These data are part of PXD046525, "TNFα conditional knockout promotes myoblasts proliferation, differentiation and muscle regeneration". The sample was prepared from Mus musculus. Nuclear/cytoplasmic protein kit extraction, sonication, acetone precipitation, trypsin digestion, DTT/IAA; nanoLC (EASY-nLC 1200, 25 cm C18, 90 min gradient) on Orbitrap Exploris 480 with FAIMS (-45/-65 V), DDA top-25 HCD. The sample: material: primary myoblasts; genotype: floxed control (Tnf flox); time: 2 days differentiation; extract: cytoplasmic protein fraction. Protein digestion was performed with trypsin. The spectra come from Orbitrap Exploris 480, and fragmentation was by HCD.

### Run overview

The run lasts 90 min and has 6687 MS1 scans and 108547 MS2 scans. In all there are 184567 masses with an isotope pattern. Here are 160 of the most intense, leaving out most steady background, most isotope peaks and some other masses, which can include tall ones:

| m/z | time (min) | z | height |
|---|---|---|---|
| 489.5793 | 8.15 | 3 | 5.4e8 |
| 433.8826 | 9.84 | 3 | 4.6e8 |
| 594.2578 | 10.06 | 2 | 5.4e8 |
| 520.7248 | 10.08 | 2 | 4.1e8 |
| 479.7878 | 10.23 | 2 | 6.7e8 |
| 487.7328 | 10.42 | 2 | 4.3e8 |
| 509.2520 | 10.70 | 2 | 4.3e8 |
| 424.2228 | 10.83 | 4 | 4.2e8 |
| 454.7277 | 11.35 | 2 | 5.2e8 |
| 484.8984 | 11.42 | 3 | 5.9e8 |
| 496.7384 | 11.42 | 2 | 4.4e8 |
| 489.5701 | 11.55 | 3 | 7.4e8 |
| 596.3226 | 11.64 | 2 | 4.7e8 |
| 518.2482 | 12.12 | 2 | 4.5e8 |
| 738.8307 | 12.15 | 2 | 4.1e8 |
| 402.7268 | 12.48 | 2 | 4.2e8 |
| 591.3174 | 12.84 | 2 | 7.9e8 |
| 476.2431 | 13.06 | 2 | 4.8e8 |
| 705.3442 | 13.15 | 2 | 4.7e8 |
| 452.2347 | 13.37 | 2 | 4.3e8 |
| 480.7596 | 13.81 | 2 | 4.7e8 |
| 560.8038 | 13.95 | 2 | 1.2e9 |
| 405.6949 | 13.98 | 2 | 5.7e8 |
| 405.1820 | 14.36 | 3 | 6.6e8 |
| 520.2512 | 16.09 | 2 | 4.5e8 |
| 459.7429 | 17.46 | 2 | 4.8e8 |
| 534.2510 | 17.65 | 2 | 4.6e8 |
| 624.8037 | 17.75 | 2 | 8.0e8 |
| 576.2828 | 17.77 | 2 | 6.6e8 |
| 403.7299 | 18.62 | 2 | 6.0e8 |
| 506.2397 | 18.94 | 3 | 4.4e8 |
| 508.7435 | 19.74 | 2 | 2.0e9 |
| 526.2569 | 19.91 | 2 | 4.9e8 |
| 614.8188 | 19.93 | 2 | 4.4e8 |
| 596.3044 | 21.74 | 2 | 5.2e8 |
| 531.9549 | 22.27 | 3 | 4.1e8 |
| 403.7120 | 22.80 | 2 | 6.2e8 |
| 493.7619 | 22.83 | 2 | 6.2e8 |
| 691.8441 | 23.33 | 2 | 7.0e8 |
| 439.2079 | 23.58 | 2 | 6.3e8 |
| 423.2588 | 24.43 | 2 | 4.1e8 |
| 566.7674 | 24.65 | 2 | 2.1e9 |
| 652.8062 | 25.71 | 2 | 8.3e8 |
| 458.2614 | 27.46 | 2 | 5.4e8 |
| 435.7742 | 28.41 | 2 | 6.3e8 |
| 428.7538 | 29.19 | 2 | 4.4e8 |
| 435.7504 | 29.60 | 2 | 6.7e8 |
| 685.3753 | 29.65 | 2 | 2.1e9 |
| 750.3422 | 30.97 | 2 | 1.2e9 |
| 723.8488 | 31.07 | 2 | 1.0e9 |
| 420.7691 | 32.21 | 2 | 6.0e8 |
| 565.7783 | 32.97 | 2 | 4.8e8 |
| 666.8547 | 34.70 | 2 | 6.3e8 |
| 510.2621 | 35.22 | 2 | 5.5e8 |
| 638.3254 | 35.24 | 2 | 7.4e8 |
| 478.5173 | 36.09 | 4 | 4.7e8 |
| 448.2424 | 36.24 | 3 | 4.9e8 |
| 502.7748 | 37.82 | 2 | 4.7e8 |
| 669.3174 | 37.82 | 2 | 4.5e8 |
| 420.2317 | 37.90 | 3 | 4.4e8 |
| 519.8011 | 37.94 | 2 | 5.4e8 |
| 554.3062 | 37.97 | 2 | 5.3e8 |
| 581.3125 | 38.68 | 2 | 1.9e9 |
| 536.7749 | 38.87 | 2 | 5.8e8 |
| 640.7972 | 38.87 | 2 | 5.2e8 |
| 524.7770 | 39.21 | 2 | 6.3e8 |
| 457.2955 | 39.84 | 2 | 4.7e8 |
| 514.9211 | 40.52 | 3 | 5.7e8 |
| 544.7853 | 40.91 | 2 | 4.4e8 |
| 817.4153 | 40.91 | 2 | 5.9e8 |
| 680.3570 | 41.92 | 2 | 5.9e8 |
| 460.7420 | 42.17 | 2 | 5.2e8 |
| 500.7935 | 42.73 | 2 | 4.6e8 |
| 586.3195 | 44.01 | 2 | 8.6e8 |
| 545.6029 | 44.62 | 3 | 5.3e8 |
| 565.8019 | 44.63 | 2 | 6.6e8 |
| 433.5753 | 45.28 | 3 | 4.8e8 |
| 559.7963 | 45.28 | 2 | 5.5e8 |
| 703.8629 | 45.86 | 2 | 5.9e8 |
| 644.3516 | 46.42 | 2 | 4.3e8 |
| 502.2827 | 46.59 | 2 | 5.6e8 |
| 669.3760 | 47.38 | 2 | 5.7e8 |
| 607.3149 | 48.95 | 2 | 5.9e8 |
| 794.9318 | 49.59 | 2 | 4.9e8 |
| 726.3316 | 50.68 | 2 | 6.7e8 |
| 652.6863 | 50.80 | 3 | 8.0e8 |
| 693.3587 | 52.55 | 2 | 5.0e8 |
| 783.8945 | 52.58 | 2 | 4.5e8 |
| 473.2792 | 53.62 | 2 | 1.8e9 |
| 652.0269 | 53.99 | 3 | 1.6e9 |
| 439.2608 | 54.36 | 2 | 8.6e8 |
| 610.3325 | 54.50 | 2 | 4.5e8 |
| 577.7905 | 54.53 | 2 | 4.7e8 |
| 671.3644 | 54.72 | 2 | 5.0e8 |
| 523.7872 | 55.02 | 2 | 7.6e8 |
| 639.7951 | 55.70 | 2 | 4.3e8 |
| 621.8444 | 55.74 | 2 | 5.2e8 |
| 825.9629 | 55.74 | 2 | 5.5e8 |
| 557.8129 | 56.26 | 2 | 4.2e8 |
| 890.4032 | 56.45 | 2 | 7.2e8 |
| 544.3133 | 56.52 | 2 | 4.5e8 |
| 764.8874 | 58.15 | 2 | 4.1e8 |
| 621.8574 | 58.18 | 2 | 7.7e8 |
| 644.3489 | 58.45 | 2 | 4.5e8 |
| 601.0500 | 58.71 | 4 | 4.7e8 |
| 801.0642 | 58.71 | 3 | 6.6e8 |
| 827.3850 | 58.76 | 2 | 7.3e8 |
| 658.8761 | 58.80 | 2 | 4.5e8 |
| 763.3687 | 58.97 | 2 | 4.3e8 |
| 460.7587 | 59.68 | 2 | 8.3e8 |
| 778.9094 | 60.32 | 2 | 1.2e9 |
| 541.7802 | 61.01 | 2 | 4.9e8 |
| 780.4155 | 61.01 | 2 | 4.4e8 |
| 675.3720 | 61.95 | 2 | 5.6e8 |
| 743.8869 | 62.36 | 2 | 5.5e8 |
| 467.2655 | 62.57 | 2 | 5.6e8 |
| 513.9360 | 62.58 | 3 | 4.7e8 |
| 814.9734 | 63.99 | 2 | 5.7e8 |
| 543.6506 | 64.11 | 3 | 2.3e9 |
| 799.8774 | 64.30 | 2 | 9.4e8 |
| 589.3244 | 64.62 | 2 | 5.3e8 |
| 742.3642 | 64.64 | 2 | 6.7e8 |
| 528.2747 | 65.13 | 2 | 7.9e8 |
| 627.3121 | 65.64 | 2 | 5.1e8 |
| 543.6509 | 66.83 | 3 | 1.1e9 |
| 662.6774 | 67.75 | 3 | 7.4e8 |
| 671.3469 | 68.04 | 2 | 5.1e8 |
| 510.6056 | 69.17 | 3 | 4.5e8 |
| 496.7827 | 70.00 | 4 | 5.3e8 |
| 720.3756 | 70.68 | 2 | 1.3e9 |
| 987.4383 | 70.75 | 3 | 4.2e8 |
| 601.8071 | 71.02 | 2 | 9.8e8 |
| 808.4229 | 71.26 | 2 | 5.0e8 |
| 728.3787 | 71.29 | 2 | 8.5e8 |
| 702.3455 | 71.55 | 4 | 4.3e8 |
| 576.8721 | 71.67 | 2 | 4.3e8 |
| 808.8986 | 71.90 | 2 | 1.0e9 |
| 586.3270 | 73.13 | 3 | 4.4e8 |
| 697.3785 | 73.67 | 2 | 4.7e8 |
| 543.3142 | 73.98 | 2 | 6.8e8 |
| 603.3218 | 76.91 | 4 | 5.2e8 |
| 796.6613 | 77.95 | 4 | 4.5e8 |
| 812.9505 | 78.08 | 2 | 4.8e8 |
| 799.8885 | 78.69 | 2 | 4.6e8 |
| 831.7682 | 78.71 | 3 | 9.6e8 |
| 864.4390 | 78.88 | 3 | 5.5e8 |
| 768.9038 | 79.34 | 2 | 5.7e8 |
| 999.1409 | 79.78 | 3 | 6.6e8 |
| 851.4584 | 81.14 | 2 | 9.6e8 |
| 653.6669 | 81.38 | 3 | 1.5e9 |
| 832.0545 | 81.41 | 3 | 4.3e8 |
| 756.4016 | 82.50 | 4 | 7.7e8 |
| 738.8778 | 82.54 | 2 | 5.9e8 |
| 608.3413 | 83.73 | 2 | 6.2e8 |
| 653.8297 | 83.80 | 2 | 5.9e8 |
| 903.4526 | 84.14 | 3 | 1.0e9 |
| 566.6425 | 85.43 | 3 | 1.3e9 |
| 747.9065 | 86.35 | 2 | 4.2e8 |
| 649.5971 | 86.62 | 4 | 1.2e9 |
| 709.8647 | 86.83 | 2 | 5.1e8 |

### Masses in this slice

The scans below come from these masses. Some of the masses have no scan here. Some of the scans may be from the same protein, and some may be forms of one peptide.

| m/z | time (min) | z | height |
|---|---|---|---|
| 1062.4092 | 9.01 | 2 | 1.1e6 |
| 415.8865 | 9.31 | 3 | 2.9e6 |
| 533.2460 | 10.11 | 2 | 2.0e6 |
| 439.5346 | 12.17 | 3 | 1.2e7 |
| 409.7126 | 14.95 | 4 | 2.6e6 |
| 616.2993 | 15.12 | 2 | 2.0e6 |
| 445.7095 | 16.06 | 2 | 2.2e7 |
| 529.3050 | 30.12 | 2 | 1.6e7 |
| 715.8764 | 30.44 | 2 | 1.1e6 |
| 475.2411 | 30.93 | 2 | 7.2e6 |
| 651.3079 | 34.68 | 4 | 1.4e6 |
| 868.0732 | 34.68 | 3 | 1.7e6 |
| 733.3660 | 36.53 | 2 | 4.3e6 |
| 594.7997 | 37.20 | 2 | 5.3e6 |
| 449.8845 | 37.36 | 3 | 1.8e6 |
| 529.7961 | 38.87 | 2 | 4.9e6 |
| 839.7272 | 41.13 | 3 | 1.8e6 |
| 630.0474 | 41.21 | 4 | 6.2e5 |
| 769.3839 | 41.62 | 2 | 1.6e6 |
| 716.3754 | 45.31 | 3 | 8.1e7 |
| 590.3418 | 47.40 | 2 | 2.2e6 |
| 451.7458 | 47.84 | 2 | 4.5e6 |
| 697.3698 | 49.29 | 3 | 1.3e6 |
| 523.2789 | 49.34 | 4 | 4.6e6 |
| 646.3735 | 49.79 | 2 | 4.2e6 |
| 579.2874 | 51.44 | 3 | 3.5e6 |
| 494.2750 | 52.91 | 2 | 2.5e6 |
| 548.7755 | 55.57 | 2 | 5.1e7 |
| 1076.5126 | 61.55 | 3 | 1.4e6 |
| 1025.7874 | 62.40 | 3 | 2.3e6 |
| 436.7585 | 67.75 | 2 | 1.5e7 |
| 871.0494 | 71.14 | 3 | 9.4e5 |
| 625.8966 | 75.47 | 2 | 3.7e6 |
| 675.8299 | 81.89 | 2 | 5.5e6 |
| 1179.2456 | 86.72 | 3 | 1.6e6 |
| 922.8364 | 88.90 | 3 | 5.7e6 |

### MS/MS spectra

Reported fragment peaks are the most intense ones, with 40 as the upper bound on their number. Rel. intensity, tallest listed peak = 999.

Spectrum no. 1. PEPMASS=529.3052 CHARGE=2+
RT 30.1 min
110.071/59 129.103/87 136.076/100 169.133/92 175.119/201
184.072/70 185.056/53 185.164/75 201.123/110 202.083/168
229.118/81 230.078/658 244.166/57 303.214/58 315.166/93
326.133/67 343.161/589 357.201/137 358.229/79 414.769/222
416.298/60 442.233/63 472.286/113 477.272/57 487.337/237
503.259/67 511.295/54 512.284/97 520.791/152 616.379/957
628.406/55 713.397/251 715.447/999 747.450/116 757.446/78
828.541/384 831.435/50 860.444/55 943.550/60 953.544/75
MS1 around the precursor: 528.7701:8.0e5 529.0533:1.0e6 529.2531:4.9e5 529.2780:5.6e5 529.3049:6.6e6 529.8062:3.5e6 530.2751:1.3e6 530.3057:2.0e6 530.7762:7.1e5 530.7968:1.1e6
Candidates, best first:
1. NDLVEALKR [confident, 99%]
From: Isoform 2 of F-actin-capping protein subunit beta (Capzb, P47757-2) (or a close relative)
Assignments:
* 175.119 = y1
* 201.123 = internal DL-28
* 202.083 = a2
* 229.118 = internal DL
* 230.078 = b2
* 303.214 = y2
* 315.166 = a3
* 326.133 = b3-17
* 343.161 = b3
* 358.229 = y6^2
* 414.769 = y7^2
* 416.298 = y3
* 442.233 = b4
* 472.286 = y8^2
* 487.337 = y4
* 520.791 = parent-17^2
* 616.379 = y5
* 715.447 = y6
* 828.541 = y7
* 943.550 = y8

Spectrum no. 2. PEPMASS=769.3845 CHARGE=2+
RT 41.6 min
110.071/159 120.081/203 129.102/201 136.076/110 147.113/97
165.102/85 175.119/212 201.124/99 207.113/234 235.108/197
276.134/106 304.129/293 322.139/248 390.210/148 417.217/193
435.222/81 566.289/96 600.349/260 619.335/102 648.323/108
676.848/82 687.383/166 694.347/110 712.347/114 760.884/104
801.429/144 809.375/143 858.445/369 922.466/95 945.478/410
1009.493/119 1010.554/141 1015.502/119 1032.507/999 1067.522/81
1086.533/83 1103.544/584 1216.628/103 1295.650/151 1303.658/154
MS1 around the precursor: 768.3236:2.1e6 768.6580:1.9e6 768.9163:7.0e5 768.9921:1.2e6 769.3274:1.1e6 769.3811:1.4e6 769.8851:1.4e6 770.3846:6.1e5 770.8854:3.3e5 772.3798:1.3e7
Candidates, best first:
1. SFSLASSGNSPISQR [confident, 99%]
From: Oxysterol-binding protein-related protein 11 (Osbpl11, Q8CI95)
Assignments:
* 120.081 = F immonium
* 175.119 = y1
* 201.124 = internal SL
* 207.113 = a2
* 235.108 = b2
* 304.129 = b3-18
* 322.139 = b3
* 390.210 = y3
* 417.217 = b4-18
* 435.222 = b4
* 600.349 = y5
* 687.383 = y6
* 801.429 = y7
* 858.445 = y8
* 945.478 = y9
* 1032.507 = y10
* 1103.544 = y11
* 1216.628 = y12
* 1303.658 = y13

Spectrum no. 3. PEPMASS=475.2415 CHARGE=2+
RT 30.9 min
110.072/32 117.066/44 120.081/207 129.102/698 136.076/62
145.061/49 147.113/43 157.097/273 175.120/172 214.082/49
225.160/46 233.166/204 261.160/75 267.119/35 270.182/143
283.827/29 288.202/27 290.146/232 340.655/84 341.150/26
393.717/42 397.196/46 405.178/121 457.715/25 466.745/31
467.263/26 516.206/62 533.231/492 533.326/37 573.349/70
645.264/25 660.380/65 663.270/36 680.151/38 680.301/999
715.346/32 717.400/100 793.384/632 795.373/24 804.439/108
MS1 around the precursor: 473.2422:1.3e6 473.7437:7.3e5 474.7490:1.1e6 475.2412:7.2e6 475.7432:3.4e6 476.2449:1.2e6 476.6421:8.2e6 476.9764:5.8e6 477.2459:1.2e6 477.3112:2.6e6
Candidates, best first:
1. GVLFQDDR [confident, 99%]
From: Costars family protein ABRACL (Abracl, Q4KML4)
Assignments:
* 120.081 = F immonium
* 129.102 = a2
* 157.097 = b2
* 175.120 = y1
* 233.166 = internal LF-28
* 261.160 = internal LF
* 267.119 = y4^2
* 270.182 = b3
* 290.146 = y2
* 340.655 = y5^2
* 397.196 = y6^2
* 405.178 = y3
* 516.206 = y4-17
* 533.231 = y4
* 663.270 = y5-17
* 680.301 = y5
* 793.384 = y6

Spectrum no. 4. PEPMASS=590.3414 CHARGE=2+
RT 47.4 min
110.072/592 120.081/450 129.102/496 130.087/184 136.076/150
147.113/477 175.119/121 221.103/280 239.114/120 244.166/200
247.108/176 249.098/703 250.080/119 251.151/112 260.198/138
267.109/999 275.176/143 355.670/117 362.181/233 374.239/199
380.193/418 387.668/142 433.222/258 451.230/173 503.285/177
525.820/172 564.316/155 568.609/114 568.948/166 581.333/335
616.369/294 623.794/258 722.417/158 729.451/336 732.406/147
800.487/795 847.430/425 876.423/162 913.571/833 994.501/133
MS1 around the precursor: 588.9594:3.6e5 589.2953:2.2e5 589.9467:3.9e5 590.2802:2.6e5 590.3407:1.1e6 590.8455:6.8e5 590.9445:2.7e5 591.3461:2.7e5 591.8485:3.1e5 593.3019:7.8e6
Candidates, best first:
1. EHLAILENIK [confident, 99%]
From: Expressed sequence AA414768 (AA414768, A0ABJ3HP67)
Assignments:
* 110.072 = H immonium
* 129.102 = y1-18
* 130.087 = y1-17
* 147.113 = y1
* 239.114 = a2
* 249.098 = b2-18
* 251.151 = internal HL
* 260.198 = y2
* 267.109 = b2
* 362.181 = b3-18
* 374.239 = y3
* 380.193 = b3
* 433.222 = b4-18
* 451.230 = b4
* 503.285 = y4
* 525.820 = y9^2
* 564.316 = b5
* 581.333 = parent-18^2
* 616.369 = y5
* 729.451 = y6
* 800.487 = y7
* 913.571 = y8

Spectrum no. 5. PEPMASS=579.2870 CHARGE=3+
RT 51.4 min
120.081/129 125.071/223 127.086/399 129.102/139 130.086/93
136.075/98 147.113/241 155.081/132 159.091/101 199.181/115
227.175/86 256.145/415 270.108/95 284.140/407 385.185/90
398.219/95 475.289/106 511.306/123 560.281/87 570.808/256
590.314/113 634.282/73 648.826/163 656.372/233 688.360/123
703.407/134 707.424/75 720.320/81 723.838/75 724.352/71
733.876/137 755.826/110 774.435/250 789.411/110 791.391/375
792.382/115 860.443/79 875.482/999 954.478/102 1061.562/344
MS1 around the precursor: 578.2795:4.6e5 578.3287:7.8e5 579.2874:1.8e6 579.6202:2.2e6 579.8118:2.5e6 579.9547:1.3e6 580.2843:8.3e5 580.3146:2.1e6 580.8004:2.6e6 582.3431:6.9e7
Candidates, best first:
1. GPDGLTALEATDNQAIK with a sodium ion in place of a proton (+21.982 Da); the site is not settled [tentative, 40%]
From: Myotrophin (Mtpn, P62774), if the peptide is right
Assignments:
* 127.086 = a2
* 129.102 = y1-18
* 130.086 = y1-17
* 147.113 = y1
* 155.081 = b2
* 270.108 = b3
* 560.281 = y16^3
* 648.826 = y12^2
* 688.360 = y6
* 733.876 = y14^2
* 789.411 = y7
* 791.391 = y15^2
* 860.443 = y8

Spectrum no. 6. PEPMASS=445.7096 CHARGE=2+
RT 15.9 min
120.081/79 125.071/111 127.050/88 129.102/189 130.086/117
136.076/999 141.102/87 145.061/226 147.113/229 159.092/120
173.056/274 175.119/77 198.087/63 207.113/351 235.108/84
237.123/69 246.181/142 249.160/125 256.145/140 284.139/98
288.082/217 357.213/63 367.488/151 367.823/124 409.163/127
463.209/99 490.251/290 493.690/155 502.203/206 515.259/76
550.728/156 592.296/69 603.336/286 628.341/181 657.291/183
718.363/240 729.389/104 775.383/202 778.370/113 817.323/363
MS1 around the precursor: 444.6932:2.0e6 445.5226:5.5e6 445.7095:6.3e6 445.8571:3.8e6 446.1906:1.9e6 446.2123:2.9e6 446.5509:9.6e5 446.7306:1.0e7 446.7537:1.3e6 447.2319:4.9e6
Candidates, best first:
1. N(+0.98)GDLDEVK [confident, 99%]
From: Myotrophin (Mtpn, P62774)
Assignments:
* 129.102 = y1-18
* 130.086 = y1-17
* 145.061 = a2
* 147.113 = y1
* 173.056 = b2
* 246.181 = y2
* 288.082 = b3
* 357.213 = y3-18
* 490.251 = y4
* 603.336 = y5
* 718.363 = y6
* 775.383 = y7

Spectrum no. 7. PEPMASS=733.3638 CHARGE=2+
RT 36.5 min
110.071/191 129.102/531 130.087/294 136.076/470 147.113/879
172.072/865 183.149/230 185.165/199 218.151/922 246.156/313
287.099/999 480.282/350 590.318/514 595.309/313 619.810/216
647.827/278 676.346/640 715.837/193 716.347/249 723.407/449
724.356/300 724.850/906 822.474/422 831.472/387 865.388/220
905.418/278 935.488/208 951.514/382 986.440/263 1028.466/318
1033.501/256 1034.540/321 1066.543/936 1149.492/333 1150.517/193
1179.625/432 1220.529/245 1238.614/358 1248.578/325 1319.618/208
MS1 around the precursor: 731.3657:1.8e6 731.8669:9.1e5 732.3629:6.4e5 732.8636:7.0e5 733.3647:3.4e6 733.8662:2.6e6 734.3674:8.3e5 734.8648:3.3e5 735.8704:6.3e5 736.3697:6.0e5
Candidates, best first:
1. NGDLDEVKDYVAK [confident, 99%]
From: Myotrophin (Mtpn, P62774)
Assignments:
* 129.102 = y1-18
* 130.087 = y1-17
* 136.076 = Y immonium
* 147.113 = y1
* 172.072 = b2
* 218.151 = y2
* 287.099 = b3
* 480.282 = y4
* 590.318 = y10^2
* 595.309 = y5
* 647.827 = y11^2
* 676.346 = y12^2
* 723.407 = y6
* 724.356 = parent-18^2
* 724.850 = parent-17^2
* 822.474 = y7
* 951.514 = y8
* 986.440 = b9
* 1066.543 = y9
* 1149.492 = b10
* 1179.625 = y10
* 1248.578 = b11
* 1319.618 = b12

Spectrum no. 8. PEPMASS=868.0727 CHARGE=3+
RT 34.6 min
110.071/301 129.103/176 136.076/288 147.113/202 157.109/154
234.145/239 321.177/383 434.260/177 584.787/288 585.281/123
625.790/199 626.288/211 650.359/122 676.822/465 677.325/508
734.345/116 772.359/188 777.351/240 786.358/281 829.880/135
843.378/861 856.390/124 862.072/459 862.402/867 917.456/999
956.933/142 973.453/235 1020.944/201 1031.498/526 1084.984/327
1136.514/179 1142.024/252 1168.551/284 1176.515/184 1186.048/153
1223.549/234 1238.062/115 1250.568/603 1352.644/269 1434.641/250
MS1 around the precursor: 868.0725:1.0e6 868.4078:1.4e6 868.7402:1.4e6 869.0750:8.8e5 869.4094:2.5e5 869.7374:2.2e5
Candidates, best first:
1. RPPGLEYC(+57.02)YNPSHNPEEQLSSK [confident, 99%]
From: Fibroblast growth factor receptor 1 (Fgfr1, P16092)
Assignments:
* 110.071 = H immonium
* 129.103 = y1-18
* 136.076 = Y immonium
* 147.113 = y1
* 234.145 = y2
* 321.177 = y3
* 434.260 = y4
* 584.787 = y10^2
* 625.790 = b10^2
* 626.288 = b10^2 iso1
* 650.359 = b6
* 676.822 = y12^2
* 677.325 = y12^2 iso1
* 777.351 = b13-18^2
* 786.358 = b13^2
* 843.378 = b14^2
* 862.072 = parent-18^3
* 862.402 = parent-17^3
* 917.456 = y8
* 973.453 = b8
* 1020.944 = b17^2
* 1031.498 = y9
* 1084.984 = b18^2
* 1136.514 = b9
* 1168.551 = y10
* 1176.515 = b20-17^2
* 1223.549 = y21^2
* 1250.568 = b10
* 1352.644 = y12
* 1434.641 = b12

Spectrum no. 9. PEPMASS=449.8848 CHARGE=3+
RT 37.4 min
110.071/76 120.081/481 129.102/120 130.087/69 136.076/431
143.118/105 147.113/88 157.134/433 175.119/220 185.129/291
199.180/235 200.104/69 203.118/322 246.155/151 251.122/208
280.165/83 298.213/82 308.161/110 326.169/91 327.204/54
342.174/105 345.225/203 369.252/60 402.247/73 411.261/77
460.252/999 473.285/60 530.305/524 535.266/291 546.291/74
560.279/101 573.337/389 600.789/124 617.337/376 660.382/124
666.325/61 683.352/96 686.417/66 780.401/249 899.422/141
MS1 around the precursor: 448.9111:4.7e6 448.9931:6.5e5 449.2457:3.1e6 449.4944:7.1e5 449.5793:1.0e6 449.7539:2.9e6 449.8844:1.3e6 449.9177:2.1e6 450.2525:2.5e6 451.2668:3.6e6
Candidates, best first:
1. FMGLSEHEIER [confident, 99%]
From: Tumor necrosis factor receptor superfamily member 1A (Tnfrsf1a, P25118)
Assignments:
* 110.071 = H immonium
* 120.081 = F immonium
* 175.119 = y1
* 251.122 = a2
* 342.174 = y5^2
* 535.266 = y9^2
* 546.291 = y4
* 600.789 = y10^2
* 666.325 = y5-17
* 683.352 = y5
* 899.422 = y7

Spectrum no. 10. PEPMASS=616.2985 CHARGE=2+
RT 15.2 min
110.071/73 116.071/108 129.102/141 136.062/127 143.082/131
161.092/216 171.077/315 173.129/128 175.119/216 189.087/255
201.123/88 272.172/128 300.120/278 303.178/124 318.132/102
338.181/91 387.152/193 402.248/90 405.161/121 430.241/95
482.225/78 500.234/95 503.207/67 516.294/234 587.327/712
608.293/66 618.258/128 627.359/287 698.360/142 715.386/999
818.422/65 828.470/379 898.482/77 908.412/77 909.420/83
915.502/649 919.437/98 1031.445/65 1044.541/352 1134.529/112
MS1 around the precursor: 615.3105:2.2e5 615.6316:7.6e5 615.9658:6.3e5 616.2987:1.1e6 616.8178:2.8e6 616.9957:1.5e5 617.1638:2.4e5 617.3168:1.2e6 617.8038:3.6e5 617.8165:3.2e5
Candidates, best first:
1. GMSNNTPQLNR [fairly confident, 90%]
From: CCR4-NOT transcription complex subunit 2 (Cnot2, Q8C5L3)
Assignments:
* 175.119 = y1
* 402.248 = y3
* 627.359 = y5
Likely co-fragmented peptide: STESLQANVQR/2 at m/z 616.82, with b2 189.087, y2 303.178, b3 318.132, b4 405.161, y5 587.327, y6 715.386, y7 828.470, y8 915.502, y9 1044.541

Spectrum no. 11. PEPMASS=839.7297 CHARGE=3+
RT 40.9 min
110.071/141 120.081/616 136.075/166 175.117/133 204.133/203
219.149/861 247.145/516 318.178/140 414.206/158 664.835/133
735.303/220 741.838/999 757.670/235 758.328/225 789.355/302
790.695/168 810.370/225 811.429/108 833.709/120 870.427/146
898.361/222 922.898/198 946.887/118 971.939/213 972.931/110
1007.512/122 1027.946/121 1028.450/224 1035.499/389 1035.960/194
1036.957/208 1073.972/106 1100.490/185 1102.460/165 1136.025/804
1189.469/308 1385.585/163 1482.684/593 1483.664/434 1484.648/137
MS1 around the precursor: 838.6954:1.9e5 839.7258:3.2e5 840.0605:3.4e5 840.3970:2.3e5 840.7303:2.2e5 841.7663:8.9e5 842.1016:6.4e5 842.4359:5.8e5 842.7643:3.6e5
Candidates, best first:
1. FVAEQVSHHPPVSGFYAEC(+57.02)AER [confident, 99%]
From: Oxysterol-binding protein-related protein 11 (Osbpl11, Q8CI95)
Assignments:
* 110.071 = H immonium
* 120.081 = F immonium
* 136.075 = Y immonium
* 175.117 = y1
* 219.149 = a2
* 247.145 = b2
* 318.178 = b3
* 664.835 = b12^2
* 735.303 = y6
* 741.838 = y13^2
* 757.670 = y20^3
* 790.695 = y21^3
* 810.370 = y14^2
* 833.709 = parent-18^3
* 898.361 = y7
* 971.939 = y17^2
* 1035.499 = b9
* 1035.960 = y18^2
* 1100.490 = y19^2
* 1102.460 = y9
* 1136.025 = y20^2
* 1189.469 = y10
* 1385.585 = y12
* 1482.684 = y13

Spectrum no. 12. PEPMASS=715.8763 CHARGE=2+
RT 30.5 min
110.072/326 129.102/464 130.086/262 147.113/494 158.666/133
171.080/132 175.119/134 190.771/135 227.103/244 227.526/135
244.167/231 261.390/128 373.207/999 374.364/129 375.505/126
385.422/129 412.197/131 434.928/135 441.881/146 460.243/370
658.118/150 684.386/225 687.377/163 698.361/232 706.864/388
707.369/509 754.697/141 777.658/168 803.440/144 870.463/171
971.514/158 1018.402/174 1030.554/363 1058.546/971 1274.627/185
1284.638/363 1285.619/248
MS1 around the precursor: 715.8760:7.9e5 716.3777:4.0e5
Candidates, best first:
1. RPVAPYWTSPEK [confident, 99%]
From: Fibroblast growth factor receptor 1 (Fgfr1, P16092)
Assignments:
* 129.102 = y1-18
* 130.086 = y1-17
* 147.113 = y1
* 227.103 = internal PE
* 373.207 = y3
* 460.243 = y4
* 684.386 = b6
* 706.864 = parent-18^2
* 707.369 = parent-17^2
* 870.463 = b7
* 971.514 = b8
* 1030.554 = a9
* 1058.546 = b9
* 1274.627 = y11
* 1284.638 = b11

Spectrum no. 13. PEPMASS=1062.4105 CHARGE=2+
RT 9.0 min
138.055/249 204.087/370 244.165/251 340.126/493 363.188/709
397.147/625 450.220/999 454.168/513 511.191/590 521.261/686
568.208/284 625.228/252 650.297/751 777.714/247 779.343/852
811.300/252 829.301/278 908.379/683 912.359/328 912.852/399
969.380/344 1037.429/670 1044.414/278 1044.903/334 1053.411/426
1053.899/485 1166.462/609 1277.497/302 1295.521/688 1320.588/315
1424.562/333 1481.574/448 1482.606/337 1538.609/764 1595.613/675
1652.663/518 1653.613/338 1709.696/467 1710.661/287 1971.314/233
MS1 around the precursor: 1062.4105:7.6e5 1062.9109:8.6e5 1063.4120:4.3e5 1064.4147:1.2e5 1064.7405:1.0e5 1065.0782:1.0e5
Candidates, best first:
1. EGGGGGGGGGGEEEEEEEASSEK [confident, 99%]
From: Expressed sequence AA414768 (AA414768, A0ABJ3HP67)
Assignments:
* 340.126 = b5-18
* 363.188 = y3
* 397.147 = b6-18
* 450.220 = y4
* 454.168 = b7-18
* 511.191 = b8-18
* 521.261 = y5
* 568.208 = b9-18
* 625.228 = b10-18
* 650.297 = y6
* 779.343 = y7
* 811.300 = b12-18
* 829.301 = b12
* 908.379 = y8
* 912.359 = y19^2
* 969.380 = y21^2
* 1037.429 = y9
* 1053.411 = parent-18^2
* 1053.899 = parent-17^2
* 1166.462 = y10
* 1277.497 = y11-18
* 1295.521 = y11
* 1424.562 = y12
* 1481.574 = y13
* 1538.609 = y14
* 1595.613 = y15
* 1652.663 = y16
* 1709.696 = y17

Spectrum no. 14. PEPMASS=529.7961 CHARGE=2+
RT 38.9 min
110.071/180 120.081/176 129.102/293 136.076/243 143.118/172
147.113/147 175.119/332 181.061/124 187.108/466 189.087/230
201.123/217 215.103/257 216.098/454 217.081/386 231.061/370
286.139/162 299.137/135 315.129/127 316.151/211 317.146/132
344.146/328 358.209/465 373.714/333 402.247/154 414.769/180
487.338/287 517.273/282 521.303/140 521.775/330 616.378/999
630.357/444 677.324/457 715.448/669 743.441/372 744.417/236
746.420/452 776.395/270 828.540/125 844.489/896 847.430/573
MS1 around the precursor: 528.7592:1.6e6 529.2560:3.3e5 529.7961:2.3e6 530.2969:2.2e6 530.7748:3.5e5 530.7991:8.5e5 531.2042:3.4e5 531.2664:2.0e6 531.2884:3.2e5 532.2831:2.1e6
Compared with scan 1, this peptide measures about 0.98 Da heavier. The peaks in common include scan 1's y1, y4, y5, y6 and y7^2. Shifted by that mass: that scan's b2 to 231.061, b3 to 344.146.
Candidates, best first:
1. N(+0.98)DLVEALKR [fairly confident, 95%]
From: Isoform 2 of F-actin-capping protein subunit beta (Capzb, P47757-2) (or a close relative)
Assignments:
* 175.119 = y1
* 231.061 = b2
* 316.151 = a3
* 344.146 = b3
* 414.769 = y7^2
* 487.338 = y4
* 616.378 = y5
* 715.448 = y6

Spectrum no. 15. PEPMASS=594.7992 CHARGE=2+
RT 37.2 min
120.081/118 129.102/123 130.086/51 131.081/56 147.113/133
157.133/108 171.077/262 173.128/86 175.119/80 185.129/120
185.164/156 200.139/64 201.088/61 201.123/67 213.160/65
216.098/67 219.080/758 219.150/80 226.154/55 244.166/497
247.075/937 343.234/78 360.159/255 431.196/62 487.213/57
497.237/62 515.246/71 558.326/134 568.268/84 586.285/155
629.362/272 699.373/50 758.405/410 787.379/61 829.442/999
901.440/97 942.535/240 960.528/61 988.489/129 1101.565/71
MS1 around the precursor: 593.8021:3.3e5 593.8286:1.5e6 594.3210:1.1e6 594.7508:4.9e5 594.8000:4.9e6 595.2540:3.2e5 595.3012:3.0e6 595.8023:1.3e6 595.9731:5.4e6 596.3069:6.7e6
Candidates, best first:
1. DMIAEASQVPK [confident, 99%]
From: Large ribosomal subunit protein mL62 (Mrpl58, Q8R035)
Assignments:
* 129.102 = y1-18
* 130.086 = y1-17
* 147.113 = y1
* 157.133 = internal IA-28
* 185.129 = internal IA
* 201.088 = internal AE
* 216.098 = internal SQ
* 219.080 = a2
* 226.154 = y2-18
* 244.166 = y2
* 247.075 = b2
* 343.234 = y3
* 360.159 = b3
* 431.196 = b4
* 558.326 = y5
* 586.285 = parent-17^2
* 629.362 = y6
* 758.405 = y7
* 829.442 = y8

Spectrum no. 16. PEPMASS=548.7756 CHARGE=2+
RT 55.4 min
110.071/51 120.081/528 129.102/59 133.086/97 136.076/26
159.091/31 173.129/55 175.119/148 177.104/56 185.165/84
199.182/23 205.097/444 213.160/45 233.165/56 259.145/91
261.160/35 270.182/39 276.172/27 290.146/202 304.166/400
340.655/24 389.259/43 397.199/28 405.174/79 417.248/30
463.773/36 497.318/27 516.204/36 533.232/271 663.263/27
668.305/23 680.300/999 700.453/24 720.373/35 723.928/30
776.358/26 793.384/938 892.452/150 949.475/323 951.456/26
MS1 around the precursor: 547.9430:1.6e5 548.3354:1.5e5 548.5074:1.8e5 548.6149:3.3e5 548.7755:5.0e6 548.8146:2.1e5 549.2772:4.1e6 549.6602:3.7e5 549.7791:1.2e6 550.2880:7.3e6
Compared with scan 3, the neutral mass is about 147.07 Da heavier. The peaks in common include scan 3's y1, y2, y3, y4, y5, y5^2, y6 and y6^2. Moved by the same mass: scan 3's b2 to 304.166 (b3 here), b3 to 417.248 (b4 here).
Candidates, best first:
1. FGVLFQDDR [confident, 99%]
From: Costars family protein ABRACL (Abracl, Q4KML4)
Assignments:
* 120.081 = F immonium
* 175.119 = y1
* 177.104 = a2
* 185.165 = internal VL-28
* 205.097 = b2
* 213.160 = internal VL
* 233.165 = internal LF-28
* 261.160 = internal LF
* 270.182 = internal GVL
* 276.172 = a3
* 290.146 = y2
* 304.166 = b3
* 340.655 = y5^2
* 397.199 = y6^2
* 405.174 = y3
* 417.248 = b4
* 516.204 = y4-17
* 533.232 = y4
* 680.300 = y5
* 776.358 = y6-17
* 793.384 = y6
* 892.452 = y7
* 949.475 = y8

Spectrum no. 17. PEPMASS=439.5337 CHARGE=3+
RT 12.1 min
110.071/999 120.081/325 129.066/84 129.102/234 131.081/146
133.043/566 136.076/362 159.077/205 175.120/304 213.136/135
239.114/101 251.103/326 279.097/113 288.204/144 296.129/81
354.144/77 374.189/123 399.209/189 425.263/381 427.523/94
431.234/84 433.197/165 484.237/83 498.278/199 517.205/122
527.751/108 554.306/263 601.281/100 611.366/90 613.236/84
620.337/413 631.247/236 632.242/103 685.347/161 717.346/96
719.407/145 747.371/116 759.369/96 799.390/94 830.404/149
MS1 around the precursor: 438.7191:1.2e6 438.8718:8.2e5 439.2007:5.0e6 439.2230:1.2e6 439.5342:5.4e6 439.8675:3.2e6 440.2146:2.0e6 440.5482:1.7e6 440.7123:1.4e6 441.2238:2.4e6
Candidates, best first:
1. QC(+57.02)ADC(+57.02)ALVSHR [fairly confident, 90%]
From: Zinc finger FYVE domain-containing protein 21 (Zfyve21, Q8VCM3)
Assignments:
* 110.071 = H immonium
* 133.043 = C(cam) immonium
* 175.120 = y1
* 399.209 = y3
* 498.278 = y4
* 611.366 = y5

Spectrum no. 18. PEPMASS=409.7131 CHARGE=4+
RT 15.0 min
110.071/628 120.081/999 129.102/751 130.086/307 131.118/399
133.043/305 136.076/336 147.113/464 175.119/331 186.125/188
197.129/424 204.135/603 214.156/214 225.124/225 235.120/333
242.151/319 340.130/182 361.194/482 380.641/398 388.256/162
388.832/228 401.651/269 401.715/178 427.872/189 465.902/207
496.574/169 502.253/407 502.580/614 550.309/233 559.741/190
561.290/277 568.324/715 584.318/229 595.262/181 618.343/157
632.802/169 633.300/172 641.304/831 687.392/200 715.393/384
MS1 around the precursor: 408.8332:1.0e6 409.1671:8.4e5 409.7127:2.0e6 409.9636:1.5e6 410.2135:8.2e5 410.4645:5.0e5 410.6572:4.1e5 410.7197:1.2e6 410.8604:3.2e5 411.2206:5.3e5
Candidates, best first:
1. LQIC(+57.02)TQHHTEAIGK [confident, 99%]
From: Oxysterol-binding protein-related protein 11 (Osbpl11, Q8CI95)
Assignments:
* 110.071 = H immonium
* 129.102 = y1-18
* 130.086 = y1-17
* 133.043 = C(cam) immonium
* 147.113 = y1
* 186.125 = y2-18
* 204.135 = y2
* 214.156 = a2
* 225.124 = b2-17
* 242.151 = b2
* 388.256 = y4
* 427.872 = y11^3
* 502.253 = y9-17^2
* 561.290 = y10^2
* 618.343 = y6
* 641.304 = y11^2

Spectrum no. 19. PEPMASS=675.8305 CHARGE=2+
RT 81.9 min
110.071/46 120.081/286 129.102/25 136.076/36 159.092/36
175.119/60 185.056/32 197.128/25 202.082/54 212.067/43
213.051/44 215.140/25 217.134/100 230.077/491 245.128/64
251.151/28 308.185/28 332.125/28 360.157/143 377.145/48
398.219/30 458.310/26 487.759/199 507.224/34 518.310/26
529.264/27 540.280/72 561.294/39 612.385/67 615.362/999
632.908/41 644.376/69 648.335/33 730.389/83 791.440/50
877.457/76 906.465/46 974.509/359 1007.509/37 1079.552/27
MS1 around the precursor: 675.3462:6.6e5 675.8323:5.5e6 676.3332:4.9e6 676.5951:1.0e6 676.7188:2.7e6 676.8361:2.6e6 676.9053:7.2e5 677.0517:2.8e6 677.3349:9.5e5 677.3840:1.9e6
Candidates, best first:
1. DNFPFDPPFVR [confident, 99%]
From: Expressed sequence AA414768 (AA414768, A0ABJ3HP67) (or a close relative)
Assignments:
* 120.081 = F immonium
* 175.119 = y1
* 202.082 = a2
* 212.067 = b2-18
* 213.051 = b2-17
* 217.134 = internal FP-28
* 230.077 = b2
* 245.128 = internal FP
* 308.185 = y5^2
* 360.157 = internal PFD
* 377.145 = b3
* 487.759 = y8^2
* 507.224 = internal FPFD
* 518.310 = y4
* 561.294 = y9^2
* 615.362 = y5
* 730.389 = y6
* 877.457 = y7
* 974.509 = y8

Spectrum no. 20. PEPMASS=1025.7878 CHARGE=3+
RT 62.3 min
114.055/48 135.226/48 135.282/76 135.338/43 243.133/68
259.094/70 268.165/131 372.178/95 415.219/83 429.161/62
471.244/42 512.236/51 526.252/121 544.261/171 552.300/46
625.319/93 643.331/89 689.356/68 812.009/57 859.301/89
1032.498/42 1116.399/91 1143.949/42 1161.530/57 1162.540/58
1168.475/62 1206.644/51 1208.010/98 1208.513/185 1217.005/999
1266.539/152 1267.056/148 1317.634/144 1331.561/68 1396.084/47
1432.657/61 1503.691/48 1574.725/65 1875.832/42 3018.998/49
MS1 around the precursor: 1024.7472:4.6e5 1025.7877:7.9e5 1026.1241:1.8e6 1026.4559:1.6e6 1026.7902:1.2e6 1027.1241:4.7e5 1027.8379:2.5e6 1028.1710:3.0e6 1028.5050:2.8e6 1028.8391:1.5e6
Candidates, best first:
1. ATIEEVPSEDEGEDAADGVEDLDHYELK [fairly confident, 90%]
From: Expressed sequence AA414768 (AA414768, A0ABJ3HP67)
Assignments:
* 243.133 = internal IE
* 259.094 = internal EE
* 268.165 = b3-18
* 372.178 = internal IEE
* 415.219 = b4
* 429.161 = internal PSED
* 471.244 = internal IEEV
* 526.252 = b5-18
* 544.261 = b5
* 552.300 = y4
* 625.319 = b6-18
* 643.331 = b6
* 689.356 = y5
* 1032.498 = y8
* 1161.530 = y9
* 1162.540 = y9 iso1
* 1168.475 = y21^2
* 1208.010 = y22-18^2
* 1208.513 = y22-17^2
* 1217.005 = y22^2
* 1266.539 = y23^2
* 1317.634 = y11
* 1432.657 = y12
* 1503.691 = y13
* 1574.725 = y14
* 1875.832 = y17

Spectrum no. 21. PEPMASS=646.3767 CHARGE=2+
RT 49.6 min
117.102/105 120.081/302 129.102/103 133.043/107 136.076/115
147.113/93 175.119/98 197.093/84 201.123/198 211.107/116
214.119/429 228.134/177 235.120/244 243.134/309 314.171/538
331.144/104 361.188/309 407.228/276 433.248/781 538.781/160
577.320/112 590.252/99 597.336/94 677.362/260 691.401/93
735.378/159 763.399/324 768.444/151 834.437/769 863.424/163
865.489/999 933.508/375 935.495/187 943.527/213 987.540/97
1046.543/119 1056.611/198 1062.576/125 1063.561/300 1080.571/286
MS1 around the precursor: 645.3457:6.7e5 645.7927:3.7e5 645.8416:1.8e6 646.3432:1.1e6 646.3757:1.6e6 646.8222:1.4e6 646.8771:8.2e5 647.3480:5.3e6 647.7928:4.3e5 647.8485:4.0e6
Candidates, best first:
1. LEALPPTPGQLR [leaning, 65%]
From: Transmembrane protein 65 (Tmem65, Q4VAE3), if the peptide is right
Assignments:
* 175.119 = y1
* 243.134 = b2
* 314.171 = b3
* 433.248 = y8^2
* 768.444 = y7
* 865.489 = y8
Likely co-fragmented peptide: VNFVAGAVEPYK/2 at m/z 647.35, with y1 147.113, b2 214.119, b3 361.188, y3 407.228, y7 763.399, y8 834.437, y9 933.508, y10 1080.571

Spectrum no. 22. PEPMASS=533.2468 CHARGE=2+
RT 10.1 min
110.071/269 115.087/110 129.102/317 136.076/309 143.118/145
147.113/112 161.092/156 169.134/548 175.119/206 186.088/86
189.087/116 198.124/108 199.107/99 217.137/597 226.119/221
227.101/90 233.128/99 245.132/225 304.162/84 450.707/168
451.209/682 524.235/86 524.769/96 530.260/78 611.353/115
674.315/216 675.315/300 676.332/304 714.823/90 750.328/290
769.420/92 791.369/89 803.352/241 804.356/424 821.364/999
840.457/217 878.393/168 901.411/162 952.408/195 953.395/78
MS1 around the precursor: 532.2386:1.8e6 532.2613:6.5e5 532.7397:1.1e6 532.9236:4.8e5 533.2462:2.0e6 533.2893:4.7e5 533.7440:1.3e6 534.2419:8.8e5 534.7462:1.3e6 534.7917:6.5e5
Candidates, best first:
1. LMAGEDASGSK [fairly confident, 90%]
From: Zinc finger FYVE domain-containing protein 21 (Zfyve21, Q8VCM3)
Assignments:
* 129.102 = y1-18
* 147.113 = y1
* 217.137 = a2
* 245.132 = b2
* 750.328 = y8
* 803.352 = y9-18
* 821.364 = y9
* 952.408 = y10

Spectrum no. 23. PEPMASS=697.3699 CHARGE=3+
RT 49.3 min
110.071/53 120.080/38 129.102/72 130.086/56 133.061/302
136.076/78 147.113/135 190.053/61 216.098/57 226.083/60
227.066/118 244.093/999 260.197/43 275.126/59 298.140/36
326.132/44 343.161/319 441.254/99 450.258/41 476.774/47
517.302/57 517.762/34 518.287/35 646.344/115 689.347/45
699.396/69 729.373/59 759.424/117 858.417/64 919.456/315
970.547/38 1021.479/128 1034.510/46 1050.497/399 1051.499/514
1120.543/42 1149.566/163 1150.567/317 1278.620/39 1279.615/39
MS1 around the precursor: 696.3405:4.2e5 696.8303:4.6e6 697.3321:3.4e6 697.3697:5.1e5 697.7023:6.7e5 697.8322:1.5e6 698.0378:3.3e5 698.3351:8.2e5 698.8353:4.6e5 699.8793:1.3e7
Candidates, best first:
1. HHITPLLSAVYEGHVSCVK [confident, 99%]
From: Myotrophin (Mtpn, P62774)
Assignments:
* 110.071 = H immonium
* 129.102 = y1-18
* 130.086 = y1-17
* 136.076 = Y immonium
* 147.113 = y1
* 275.126 = b2
* 441.254 = b8-18^2
* 450.258 = b8^2
* 476.774 = b9-18^2
* 699.396 = b6
* 729.373 = y7
* 858.417 = y8
* 970.547 = b9
* 1021.479 = y9
* 1120.543 = y10
* 1278.620 = y12
* 1279.615 = y12 iso1

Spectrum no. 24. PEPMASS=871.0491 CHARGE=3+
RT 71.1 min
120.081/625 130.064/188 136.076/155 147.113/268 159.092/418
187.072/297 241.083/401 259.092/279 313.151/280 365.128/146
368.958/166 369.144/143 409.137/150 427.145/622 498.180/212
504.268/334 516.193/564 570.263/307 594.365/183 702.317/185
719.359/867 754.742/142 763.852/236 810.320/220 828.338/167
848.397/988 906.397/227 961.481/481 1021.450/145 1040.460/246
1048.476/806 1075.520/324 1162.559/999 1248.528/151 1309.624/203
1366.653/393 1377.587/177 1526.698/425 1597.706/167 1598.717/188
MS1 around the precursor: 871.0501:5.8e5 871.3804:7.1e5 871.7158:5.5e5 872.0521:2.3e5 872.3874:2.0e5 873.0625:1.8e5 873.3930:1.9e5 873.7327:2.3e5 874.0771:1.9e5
Candidates, best first:
1. EEEGAPGASWAC(+57.02)GFSNLESQDLEK [confident, 99%]
From: Tubulin-specific chaperone C (Tbcc, Q8VCN9)
Assignments:
* 120.081 = F immonium
* 147.113 = y1
* 159.092 = W immonium
* 187.072 = internal EG
* 241.083 = b2-18
* 259.092 = b2
* 313.151 = internal PGAS
* 365.128 = internal C(+57.02)GF
* 427.145 = b4-18
* 498.180 = b5-18
* 504.268 = y4
* 516.193 = b5
* 570.263 = internal PGASWA
* 719.359 = y6
* 763.852 = y13^2
* 810.320 = b9-18
* 828.338 = b9
* 848.397 = y7
* 961.481 = y8
* 1048.476 = y19^2
* 1075.520 = y9
* 1162.559 = y10
* 1309.624 = y11
* 1366.653 = y12
* 1526.698 = y13
* 1597.706 = y14
* 1598.717 = y14 iso1

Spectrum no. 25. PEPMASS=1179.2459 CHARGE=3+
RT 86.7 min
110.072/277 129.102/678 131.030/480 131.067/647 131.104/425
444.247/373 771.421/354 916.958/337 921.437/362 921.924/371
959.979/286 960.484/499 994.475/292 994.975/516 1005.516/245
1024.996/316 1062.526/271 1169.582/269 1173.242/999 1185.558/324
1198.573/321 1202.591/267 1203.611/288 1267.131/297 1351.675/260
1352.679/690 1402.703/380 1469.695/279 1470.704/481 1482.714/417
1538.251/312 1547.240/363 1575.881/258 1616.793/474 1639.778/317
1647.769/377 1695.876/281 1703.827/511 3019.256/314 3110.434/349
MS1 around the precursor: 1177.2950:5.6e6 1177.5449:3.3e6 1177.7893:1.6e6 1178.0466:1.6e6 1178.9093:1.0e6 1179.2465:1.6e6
Candidates, best first:
1. KLSDQC(+57.02)TGLQ(+0.98)GFLVFHSFGGGTGSGFTSLLMER [fairly confident, 85%]
From: Tubulin alpha-4A chain (Tuba4a, P68368)
Assignments:
* 110.072 = H immonium
* 444.247 = b4
* 916.958 = b16^2
* 960.484 = b17^2
* 994.475 = y19^2
* 994.975 = y19^2 iso1
* 1024.996 = b18-18^2
* 1062.526 = b19^2
* 1173.242 = parent-18^3
* 1198.573 = b23^2
* 1202.591 = y23^2
* 1267.131 = y24^2
* 1402.703 = y27^2
* 1469.695 = y15
* 1470.704 = y15 iso1
* 1482.714 = y28^2
* 1538.251 = y29-17^2
* 1616.793 = y16
* 1647.769 = y31^2
* 1695.876 = b15
* 1703.827 = y17

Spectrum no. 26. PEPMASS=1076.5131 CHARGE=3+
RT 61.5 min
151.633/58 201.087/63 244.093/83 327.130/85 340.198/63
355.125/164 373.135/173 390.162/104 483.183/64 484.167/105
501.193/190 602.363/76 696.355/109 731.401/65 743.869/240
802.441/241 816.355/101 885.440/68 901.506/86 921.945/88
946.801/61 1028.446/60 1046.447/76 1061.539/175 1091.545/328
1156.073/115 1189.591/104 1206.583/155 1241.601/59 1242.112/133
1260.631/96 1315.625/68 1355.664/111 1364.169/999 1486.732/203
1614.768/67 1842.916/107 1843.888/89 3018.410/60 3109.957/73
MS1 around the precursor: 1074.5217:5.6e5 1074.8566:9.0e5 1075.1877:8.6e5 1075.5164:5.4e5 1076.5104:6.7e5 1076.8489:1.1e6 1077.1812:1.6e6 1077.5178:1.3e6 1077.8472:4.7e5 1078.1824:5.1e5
Candidates, best first:
1. N(+0.98)GAEQPFATEPNKPMGAPEAQC(+57.02)VAESGVLAR [confident, 98%]
From: Oxysterol-binding protein-related protein 11 (Osbpl11, Q8CI95)
Assignments:
* 201.087 = internal AE
* 244.093 = b3
* 340.198 = internal PNK
* 355.125 = b4-18
* 373.135 = b4
* 483.183 = b5-18
* 484.167 = b5-17
* 501.193 = b5
* 602.363 = y6
* 731.401 = y7
* 743.869 = y14^2
* 802.441 = y8
* 816.355 = b8
* 901.506 = y9
* 921.945 = y18^2
* 1028.446 = b10-18
* 1046.447 = b10
* 1061.539 = y10
* 1091.545 = y21^2
* 1156.073 = y22^2
* 1189.591 = y11
* 1206.583 = y23^2
* 1242.112 = y24^2
* 1260.631 = y12
* 1315.625 = y25^2
* 1355.664 = y26-17^2
* 1364.169 = y26^2
* 1486.732 = y14
* 1614.768 = y16
* 1842.916 = y18

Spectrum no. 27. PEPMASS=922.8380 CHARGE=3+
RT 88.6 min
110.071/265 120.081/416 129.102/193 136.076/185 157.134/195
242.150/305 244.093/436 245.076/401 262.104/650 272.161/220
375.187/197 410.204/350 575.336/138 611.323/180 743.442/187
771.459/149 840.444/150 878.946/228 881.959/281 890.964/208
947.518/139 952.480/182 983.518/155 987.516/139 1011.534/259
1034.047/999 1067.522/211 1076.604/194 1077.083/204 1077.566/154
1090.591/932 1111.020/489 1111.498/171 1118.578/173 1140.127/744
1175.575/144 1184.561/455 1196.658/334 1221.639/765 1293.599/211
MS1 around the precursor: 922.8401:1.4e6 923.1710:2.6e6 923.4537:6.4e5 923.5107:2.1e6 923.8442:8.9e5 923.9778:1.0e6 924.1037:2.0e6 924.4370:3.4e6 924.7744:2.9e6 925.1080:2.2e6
Candidates, best first:
1. KIVTYAGELLLQGVHDDVDIVLLQD [fairly confident, 90%]
From: Costars family protein ABRACL (Abracl, Q4KML4)
Assignments:
* 110.071 = H immonium
* 136.076 = Y immonium
* 242.150 = internal LQ
* 244.093 = y2-18
* 245.076 = y2-17
* 262.104 = y2
* 375.187 = y3
* 743.442 = b14^2
* 1011.534 = y9-18
* 1034.047 = b19^2
* 1090.591 = b20^2
* 1140.127 = b21^2
* 1196.658 = b22^2

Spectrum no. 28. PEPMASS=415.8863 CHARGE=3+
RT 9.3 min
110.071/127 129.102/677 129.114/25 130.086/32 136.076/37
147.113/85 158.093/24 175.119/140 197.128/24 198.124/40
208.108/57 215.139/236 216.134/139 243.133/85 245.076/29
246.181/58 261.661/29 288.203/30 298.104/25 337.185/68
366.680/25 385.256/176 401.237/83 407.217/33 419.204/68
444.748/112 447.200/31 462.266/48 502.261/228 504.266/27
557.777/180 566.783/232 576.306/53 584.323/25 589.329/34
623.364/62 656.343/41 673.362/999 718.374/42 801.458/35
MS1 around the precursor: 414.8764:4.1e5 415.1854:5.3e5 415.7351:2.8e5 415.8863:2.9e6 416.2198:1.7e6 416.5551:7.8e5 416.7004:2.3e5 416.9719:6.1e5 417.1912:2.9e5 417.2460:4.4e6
Candidates, best first:
1. LEDSKPNSSLR [confident, 99%]
From: Expressed sequence AA414768 (AA414768, A0ABJ3HP67)
Assignments:
* 129.114 = R immonium
* 158.093 = y1-17
* 175.119 = y1
* 198.124 = internal SK-18
* 215.139 = a2
* 216.134 = internal SK
* 243.133 = b2
* 245.076 = internal ED
* 288.203 = y2
* 337.185 = y6^2
* 401.237 = y7^2
* 444.748 = y8^2
* 462.266 = y4
* 502.261 = y9^2
* 557.777 = y10-18^2
* 566.783 = y10^2
* 576.306 = y5
* 673.362 = y6
* 801.458 = y7

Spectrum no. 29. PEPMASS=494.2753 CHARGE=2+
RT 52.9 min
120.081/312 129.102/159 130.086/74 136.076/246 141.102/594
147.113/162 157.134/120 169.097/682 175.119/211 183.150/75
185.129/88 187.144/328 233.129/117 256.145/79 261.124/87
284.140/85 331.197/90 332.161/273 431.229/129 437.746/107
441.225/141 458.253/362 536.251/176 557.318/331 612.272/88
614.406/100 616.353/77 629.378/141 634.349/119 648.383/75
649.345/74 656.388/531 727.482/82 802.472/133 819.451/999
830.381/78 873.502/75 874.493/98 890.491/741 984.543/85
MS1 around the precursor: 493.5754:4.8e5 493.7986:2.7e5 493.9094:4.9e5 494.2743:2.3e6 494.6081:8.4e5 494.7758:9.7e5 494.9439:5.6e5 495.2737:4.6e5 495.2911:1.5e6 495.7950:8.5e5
Candidates, best first:
1. PAYVVPWR [confident, 99%]
From: Beta-1,4-glucuronyltransferase 1 (B4gat1, Q8BWP8)
Assignments:
* 136.076 = Y immonium
* 141.102 = a2
* 169.097 = b2
* 175.119 = y1
* 256.145 = internal PW-28
* 284.140 = internal PW
* 332.161 = b3
* 431.229 = b4
* 441.225 = y3-17
* 458.253 = y3
* 557.318 = y4
* 656.388 = y5
* 819.451 = y6
* 890.491 = y7

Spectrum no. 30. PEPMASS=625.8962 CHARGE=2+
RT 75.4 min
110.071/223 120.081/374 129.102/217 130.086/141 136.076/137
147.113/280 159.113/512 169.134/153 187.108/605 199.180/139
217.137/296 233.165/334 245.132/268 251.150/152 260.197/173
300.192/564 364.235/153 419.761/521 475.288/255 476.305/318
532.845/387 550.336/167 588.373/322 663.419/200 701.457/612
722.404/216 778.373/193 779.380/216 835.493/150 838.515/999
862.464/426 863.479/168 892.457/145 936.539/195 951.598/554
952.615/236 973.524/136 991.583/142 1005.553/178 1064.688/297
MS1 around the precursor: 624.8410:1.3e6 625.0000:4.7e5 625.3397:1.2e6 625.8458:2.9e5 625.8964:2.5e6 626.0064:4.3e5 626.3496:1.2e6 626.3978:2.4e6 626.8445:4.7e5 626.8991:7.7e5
Candidates, best first:
1. SVILHLLSQLK [leaning, 80%]
2. SVILHLISQLK [doubtful, 15%]
From: Oxysterol-binding protein-related protein 11 (Osbpl11, Q8CI95) (or a close relative)
Assignments (best match):
* 110.071 = H immonium
* 129.102 = y1-18
* 130.086 = y1-17
* 147.113 = y1
* 159.113 = a2
* 187.108 = b2
* 251.150 = internal LH
* 260.197 = y2
* 300.192 = b3
* 364.235 = internal ILH
* 419.761 = y7^2
* 475.288 = y4
* 476.305 = y8^2
* 532.845 = y9^2
* 550.336 = b5
* 588.373 = y5
* 663.419 = b6
* 701.457 = y6
* 838.515 = y7
* 951.598 = y8
* 1064.688 = y9

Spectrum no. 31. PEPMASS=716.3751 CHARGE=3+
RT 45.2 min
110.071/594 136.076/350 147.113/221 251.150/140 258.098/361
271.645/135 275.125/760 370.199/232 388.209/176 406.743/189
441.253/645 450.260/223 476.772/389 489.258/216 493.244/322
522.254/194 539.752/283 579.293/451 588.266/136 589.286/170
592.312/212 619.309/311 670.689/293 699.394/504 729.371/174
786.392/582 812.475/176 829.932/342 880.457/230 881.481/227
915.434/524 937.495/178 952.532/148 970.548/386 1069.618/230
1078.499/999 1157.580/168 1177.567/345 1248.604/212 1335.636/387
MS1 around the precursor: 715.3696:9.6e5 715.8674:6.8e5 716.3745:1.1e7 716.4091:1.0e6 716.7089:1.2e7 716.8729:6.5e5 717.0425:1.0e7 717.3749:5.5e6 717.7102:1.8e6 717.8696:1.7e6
Relative to scan 23, this peptide measures about 57.02 Da heavier. Shared peaks include scan 23's b2, b6, b8^2, b9 and y1. Moved by the same mass: that scan's y7 to 786.392, y8 to 915.434, y9 to 1078.499, y10 to 1177.567, y12 to 1335.636.
Candidates, best first:
1. HHITPLLSAVYEGHVSC(+57.02)VK [confident, 99%]
From: Myotrophin (Mtpn, P62774)
Assignments:
* 110.071 = H immonium
* 136.076 = Y immonium
* 147.113 = y1
* 251.150 = internal HI
* 275.125 = b2
* 370.199 = b3-18
* 388.209 = b3
* 406.743 = b7^2
* 441.253 = b8-18^2
* 450.260 = b8^2
* 476.772 = b9-18^2
* 489.258 = b4
* 493.244 = y4
* 539.752 = y9^2
* 589.286 = y10^2
* 592.312 = y5
* 670.689 = y18^3
* 699.394 = b6
* 729.371 = y6
* 786.392 = y7
* 812.475 = b7
* 829.932 = y15^2
* 880.457 = y16^2
* 915.434 = y8
* 952.532 = b9-18
* 970.548 = b9
* 1069.618 = b10
* 1078.499 = y9
* 1177.567 = y10
* 1248.604 = y11
* 1335.636 = y12

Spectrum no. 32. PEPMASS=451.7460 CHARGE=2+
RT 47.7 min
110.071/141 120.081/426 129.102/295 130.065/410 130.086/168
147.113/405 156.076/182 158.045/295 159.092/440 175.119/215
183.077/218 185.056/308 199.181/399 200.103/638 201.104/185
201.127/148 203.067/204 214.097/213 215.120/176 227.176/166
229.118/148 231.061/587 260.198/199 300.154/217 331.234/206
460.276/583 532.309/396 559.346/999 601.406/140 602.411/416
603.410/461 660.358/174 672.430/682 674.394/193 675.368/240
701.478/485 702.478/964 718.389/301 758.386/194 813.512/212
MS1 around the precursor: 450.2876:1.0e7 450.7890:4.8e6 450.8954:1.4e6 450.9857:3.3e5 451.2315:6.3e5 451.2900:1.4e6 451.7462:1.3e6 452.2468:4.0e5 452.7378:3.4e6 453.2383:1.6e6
Against scan 14, this peptide measures about 156.10 Da lighter. The peaks in common include that scan's b2. Moved by the same mass: scan 14's y4 to 331.234 (y3 here), y5 to 460.276 (y4 here), y6 to 559.346 (y5 here).
Candidates, best first:
1. N(+0.98)DLVEALK [fairly confident, 95%]
From: Isoform 2 of F-actin-capping protein subunit beta (Capzb, P47757-2) (or a close relative)
Assignments:
* 129.102 = y1-18
* 130.086 = y1-17
* 147.113 = y1
* 203.067 = a2
* 231.061 = b2
* 260.198 = y2
* 300.154 = internal VEA
* 331.234 = y3
* 460.276 = y4
* 559.346 = y5
* 672.430 = y6

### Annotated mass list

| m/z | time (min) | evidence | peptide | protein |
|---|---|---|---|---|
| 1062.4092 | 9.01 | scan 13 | EGGGGGGGGGGEEEEEEEASSEK | Expressed sequence AA414768 (A0ABJ3HP67) |
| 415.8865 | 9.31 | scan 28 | LEDSKPNSSLR | Expressed sequence AA414768 (A0ABJ3HP67) |
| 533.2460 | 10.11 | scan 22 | LMAGEDASGSK | Zfyve21 |
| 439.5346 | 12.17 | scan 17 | QC(+57.02)ADC(+57.02)ALVSHR | Zfyve21 |
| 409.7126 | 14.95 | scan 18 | LQIC(+57.02)TQHHTEAIGK | Osbpl11 |
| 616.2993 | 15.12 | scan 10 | GMSNNTPQLNR | Cnot2 |
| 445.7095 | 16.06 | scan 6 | N(+0.98)GDLDEVK | Mtpn |
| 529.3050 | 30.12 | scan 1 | NDLVEALKR | Capzb (or a close relative) |
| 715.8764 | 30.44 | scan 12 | RPVAPYWTSPEK | Fgfr1 |
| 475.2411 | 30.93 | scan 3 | GVLFQDDR | Abracl |
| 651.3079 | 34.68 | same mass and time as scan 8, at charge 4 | RPPGLEYC(+57.02)YNPSHNPEEQLSSK | Fgfr1 |
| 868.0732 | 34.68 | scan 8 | RPPGLEYC(+57.02)YNPSHNPEEQLSSK | Fgfr1 |
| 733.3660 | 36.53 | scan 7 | NGDLDEVKDYVAK | Mtpn |
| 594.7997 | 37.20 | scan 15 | DMIAEASQVPK | Mrpl58 |
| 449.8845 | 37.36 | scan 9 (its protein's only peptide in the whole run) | FMGLSEHEIER | Tnfrsf1a (rests on one peptide) |
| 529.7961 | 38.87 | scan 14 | N(+0.98)DLVEALKR | Capzb (or a close relative) |
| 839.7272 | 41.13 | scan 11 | FVAEQVSHHPPVSGFYAEC(+57.02)AER | Osbpl11 |
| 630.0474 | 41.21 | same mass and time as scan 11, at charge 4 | FVAEQVSHHPPVSGFYAEC(+57.02)AER | Osbpl11 |
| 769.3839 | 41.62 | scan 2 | SFSLASSGNSPISQR | Osbpl11 |
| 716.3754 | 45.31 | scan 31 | HHITPLLSAVYEGHVSC(+57.02)VK | Mtpn |
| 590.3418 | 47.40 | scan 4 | EHLAILENIK | Expressed sequence AA414768 (A0ABJ3HP67) |
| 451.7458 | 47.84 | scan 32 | N(+0.98)DLVEALK | Capzb (or a close relative) |
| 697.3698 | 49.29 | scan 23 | HHITPLLSAVYEGHVSCVK | Mtpn |
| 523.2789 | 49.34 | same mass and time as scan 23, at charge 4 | HHITPLLSAVYEGHVSCVK | Mtpn |
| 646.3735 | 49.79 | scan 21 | LEALPPTPGQLR (uncertain) | Tmem65, if the peptide is right |
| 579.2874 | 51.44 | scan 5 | GPDGLTALEATDNQAIK with a sodium ion in place of a proton (+21.982 Da) (unlocalised) (only a guess) | Mtpn, if the peptide is right |
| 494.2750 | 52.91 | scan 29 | PAYVVPWR | B4gat1 |
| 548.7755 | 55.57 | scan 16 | FGVLFQDDR | Abracl |
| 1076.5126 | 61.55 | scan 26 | N(+0.98)GAEQPFATEPNKPMGAPEAQC(+57.02)VAESGVLAR | Osbpl11 |
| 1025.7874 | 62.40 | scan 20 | ATIEEVPSEDEGEDAADGVEDLDHYELK | Expressed sequence AA414768 (A0ABJ3HP67) |
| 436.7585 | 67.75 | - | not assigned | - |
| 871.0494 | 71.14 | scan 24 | EEEGAPGASWAC(+57.02)GFSNLESQDLEK | Tbcc |
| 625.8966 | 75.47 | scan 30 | SVILHLLSQLK (I or L uncertain) | Osbpl11 (or a close relative) |
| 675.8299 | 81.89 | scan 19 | DNFPFDPPFVR | Expressed sequence AA414768 (A0ABJ3HP67) (or a close relative) |
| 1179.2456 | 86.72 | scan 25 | KLSDQC(+57.02)TGLQ(+0.98)GFLVFHSFGGGTGSGFTSLLMER | Tuba4a |
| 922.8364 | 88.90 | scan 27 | KIVTYAGELLLQGVHDDVDIVLLQD | Abracl |

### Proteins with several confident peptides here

- Scans 1, 14 and 32: 2 peptides of Isoform 2 of F-actin-capping protein subunit beta (Capzb, P47757-2). These scans cover residues 260-268 of its 272 residues. Each could also come from a close relative.
- Scans 2, 11, 18, 26 and 30: 5 peptides of Oxysterol-binding protein-related protein 11 (Osbpl11, Q8CI95). These scans cover residues 155-168, 177-191, 313-343, 373-383 and 509-530 of its 751 residues. 1 of the peptides could also come from a close relative.
- Scans 3, 16 and 27: 3 peptides of Costars family protein ABRACL (Abracl, Q4KML4). These scans cover residues 30-38 and 57-81 of its 81 residues.
- Scans 4, 13, 19, 20 and 28: 5 peptides of Expressed sequence AA414768 (AA414768, A0ABJ3HP67). These scans cover residues 85-95, 130-180, 190-199 and 288-298 of its 387 residues. 1 of the peptides could also come from a close relative.
- Scans 6, 7, 23 and 31: 3 peptides of Myotrophin (Mtpn, P62774). These scans cover residues 12-24 and 67-85 of its 118 residues. Scan 5 may belong here too.
- Scans 8 and 12: 2 peptides of Fibroblast growth factor receptor 1 (Fgfr1, P16092). These scans cover residues 149-160 and 577-598 of its 822 residues.
- Scans 17 and 22: 2 peptides of Zinc finger FYVE domain-containing protein 21 (Zfyve21, Q8VCM3). These scans cover residues 95-105 and 201-211 of its 234 residues.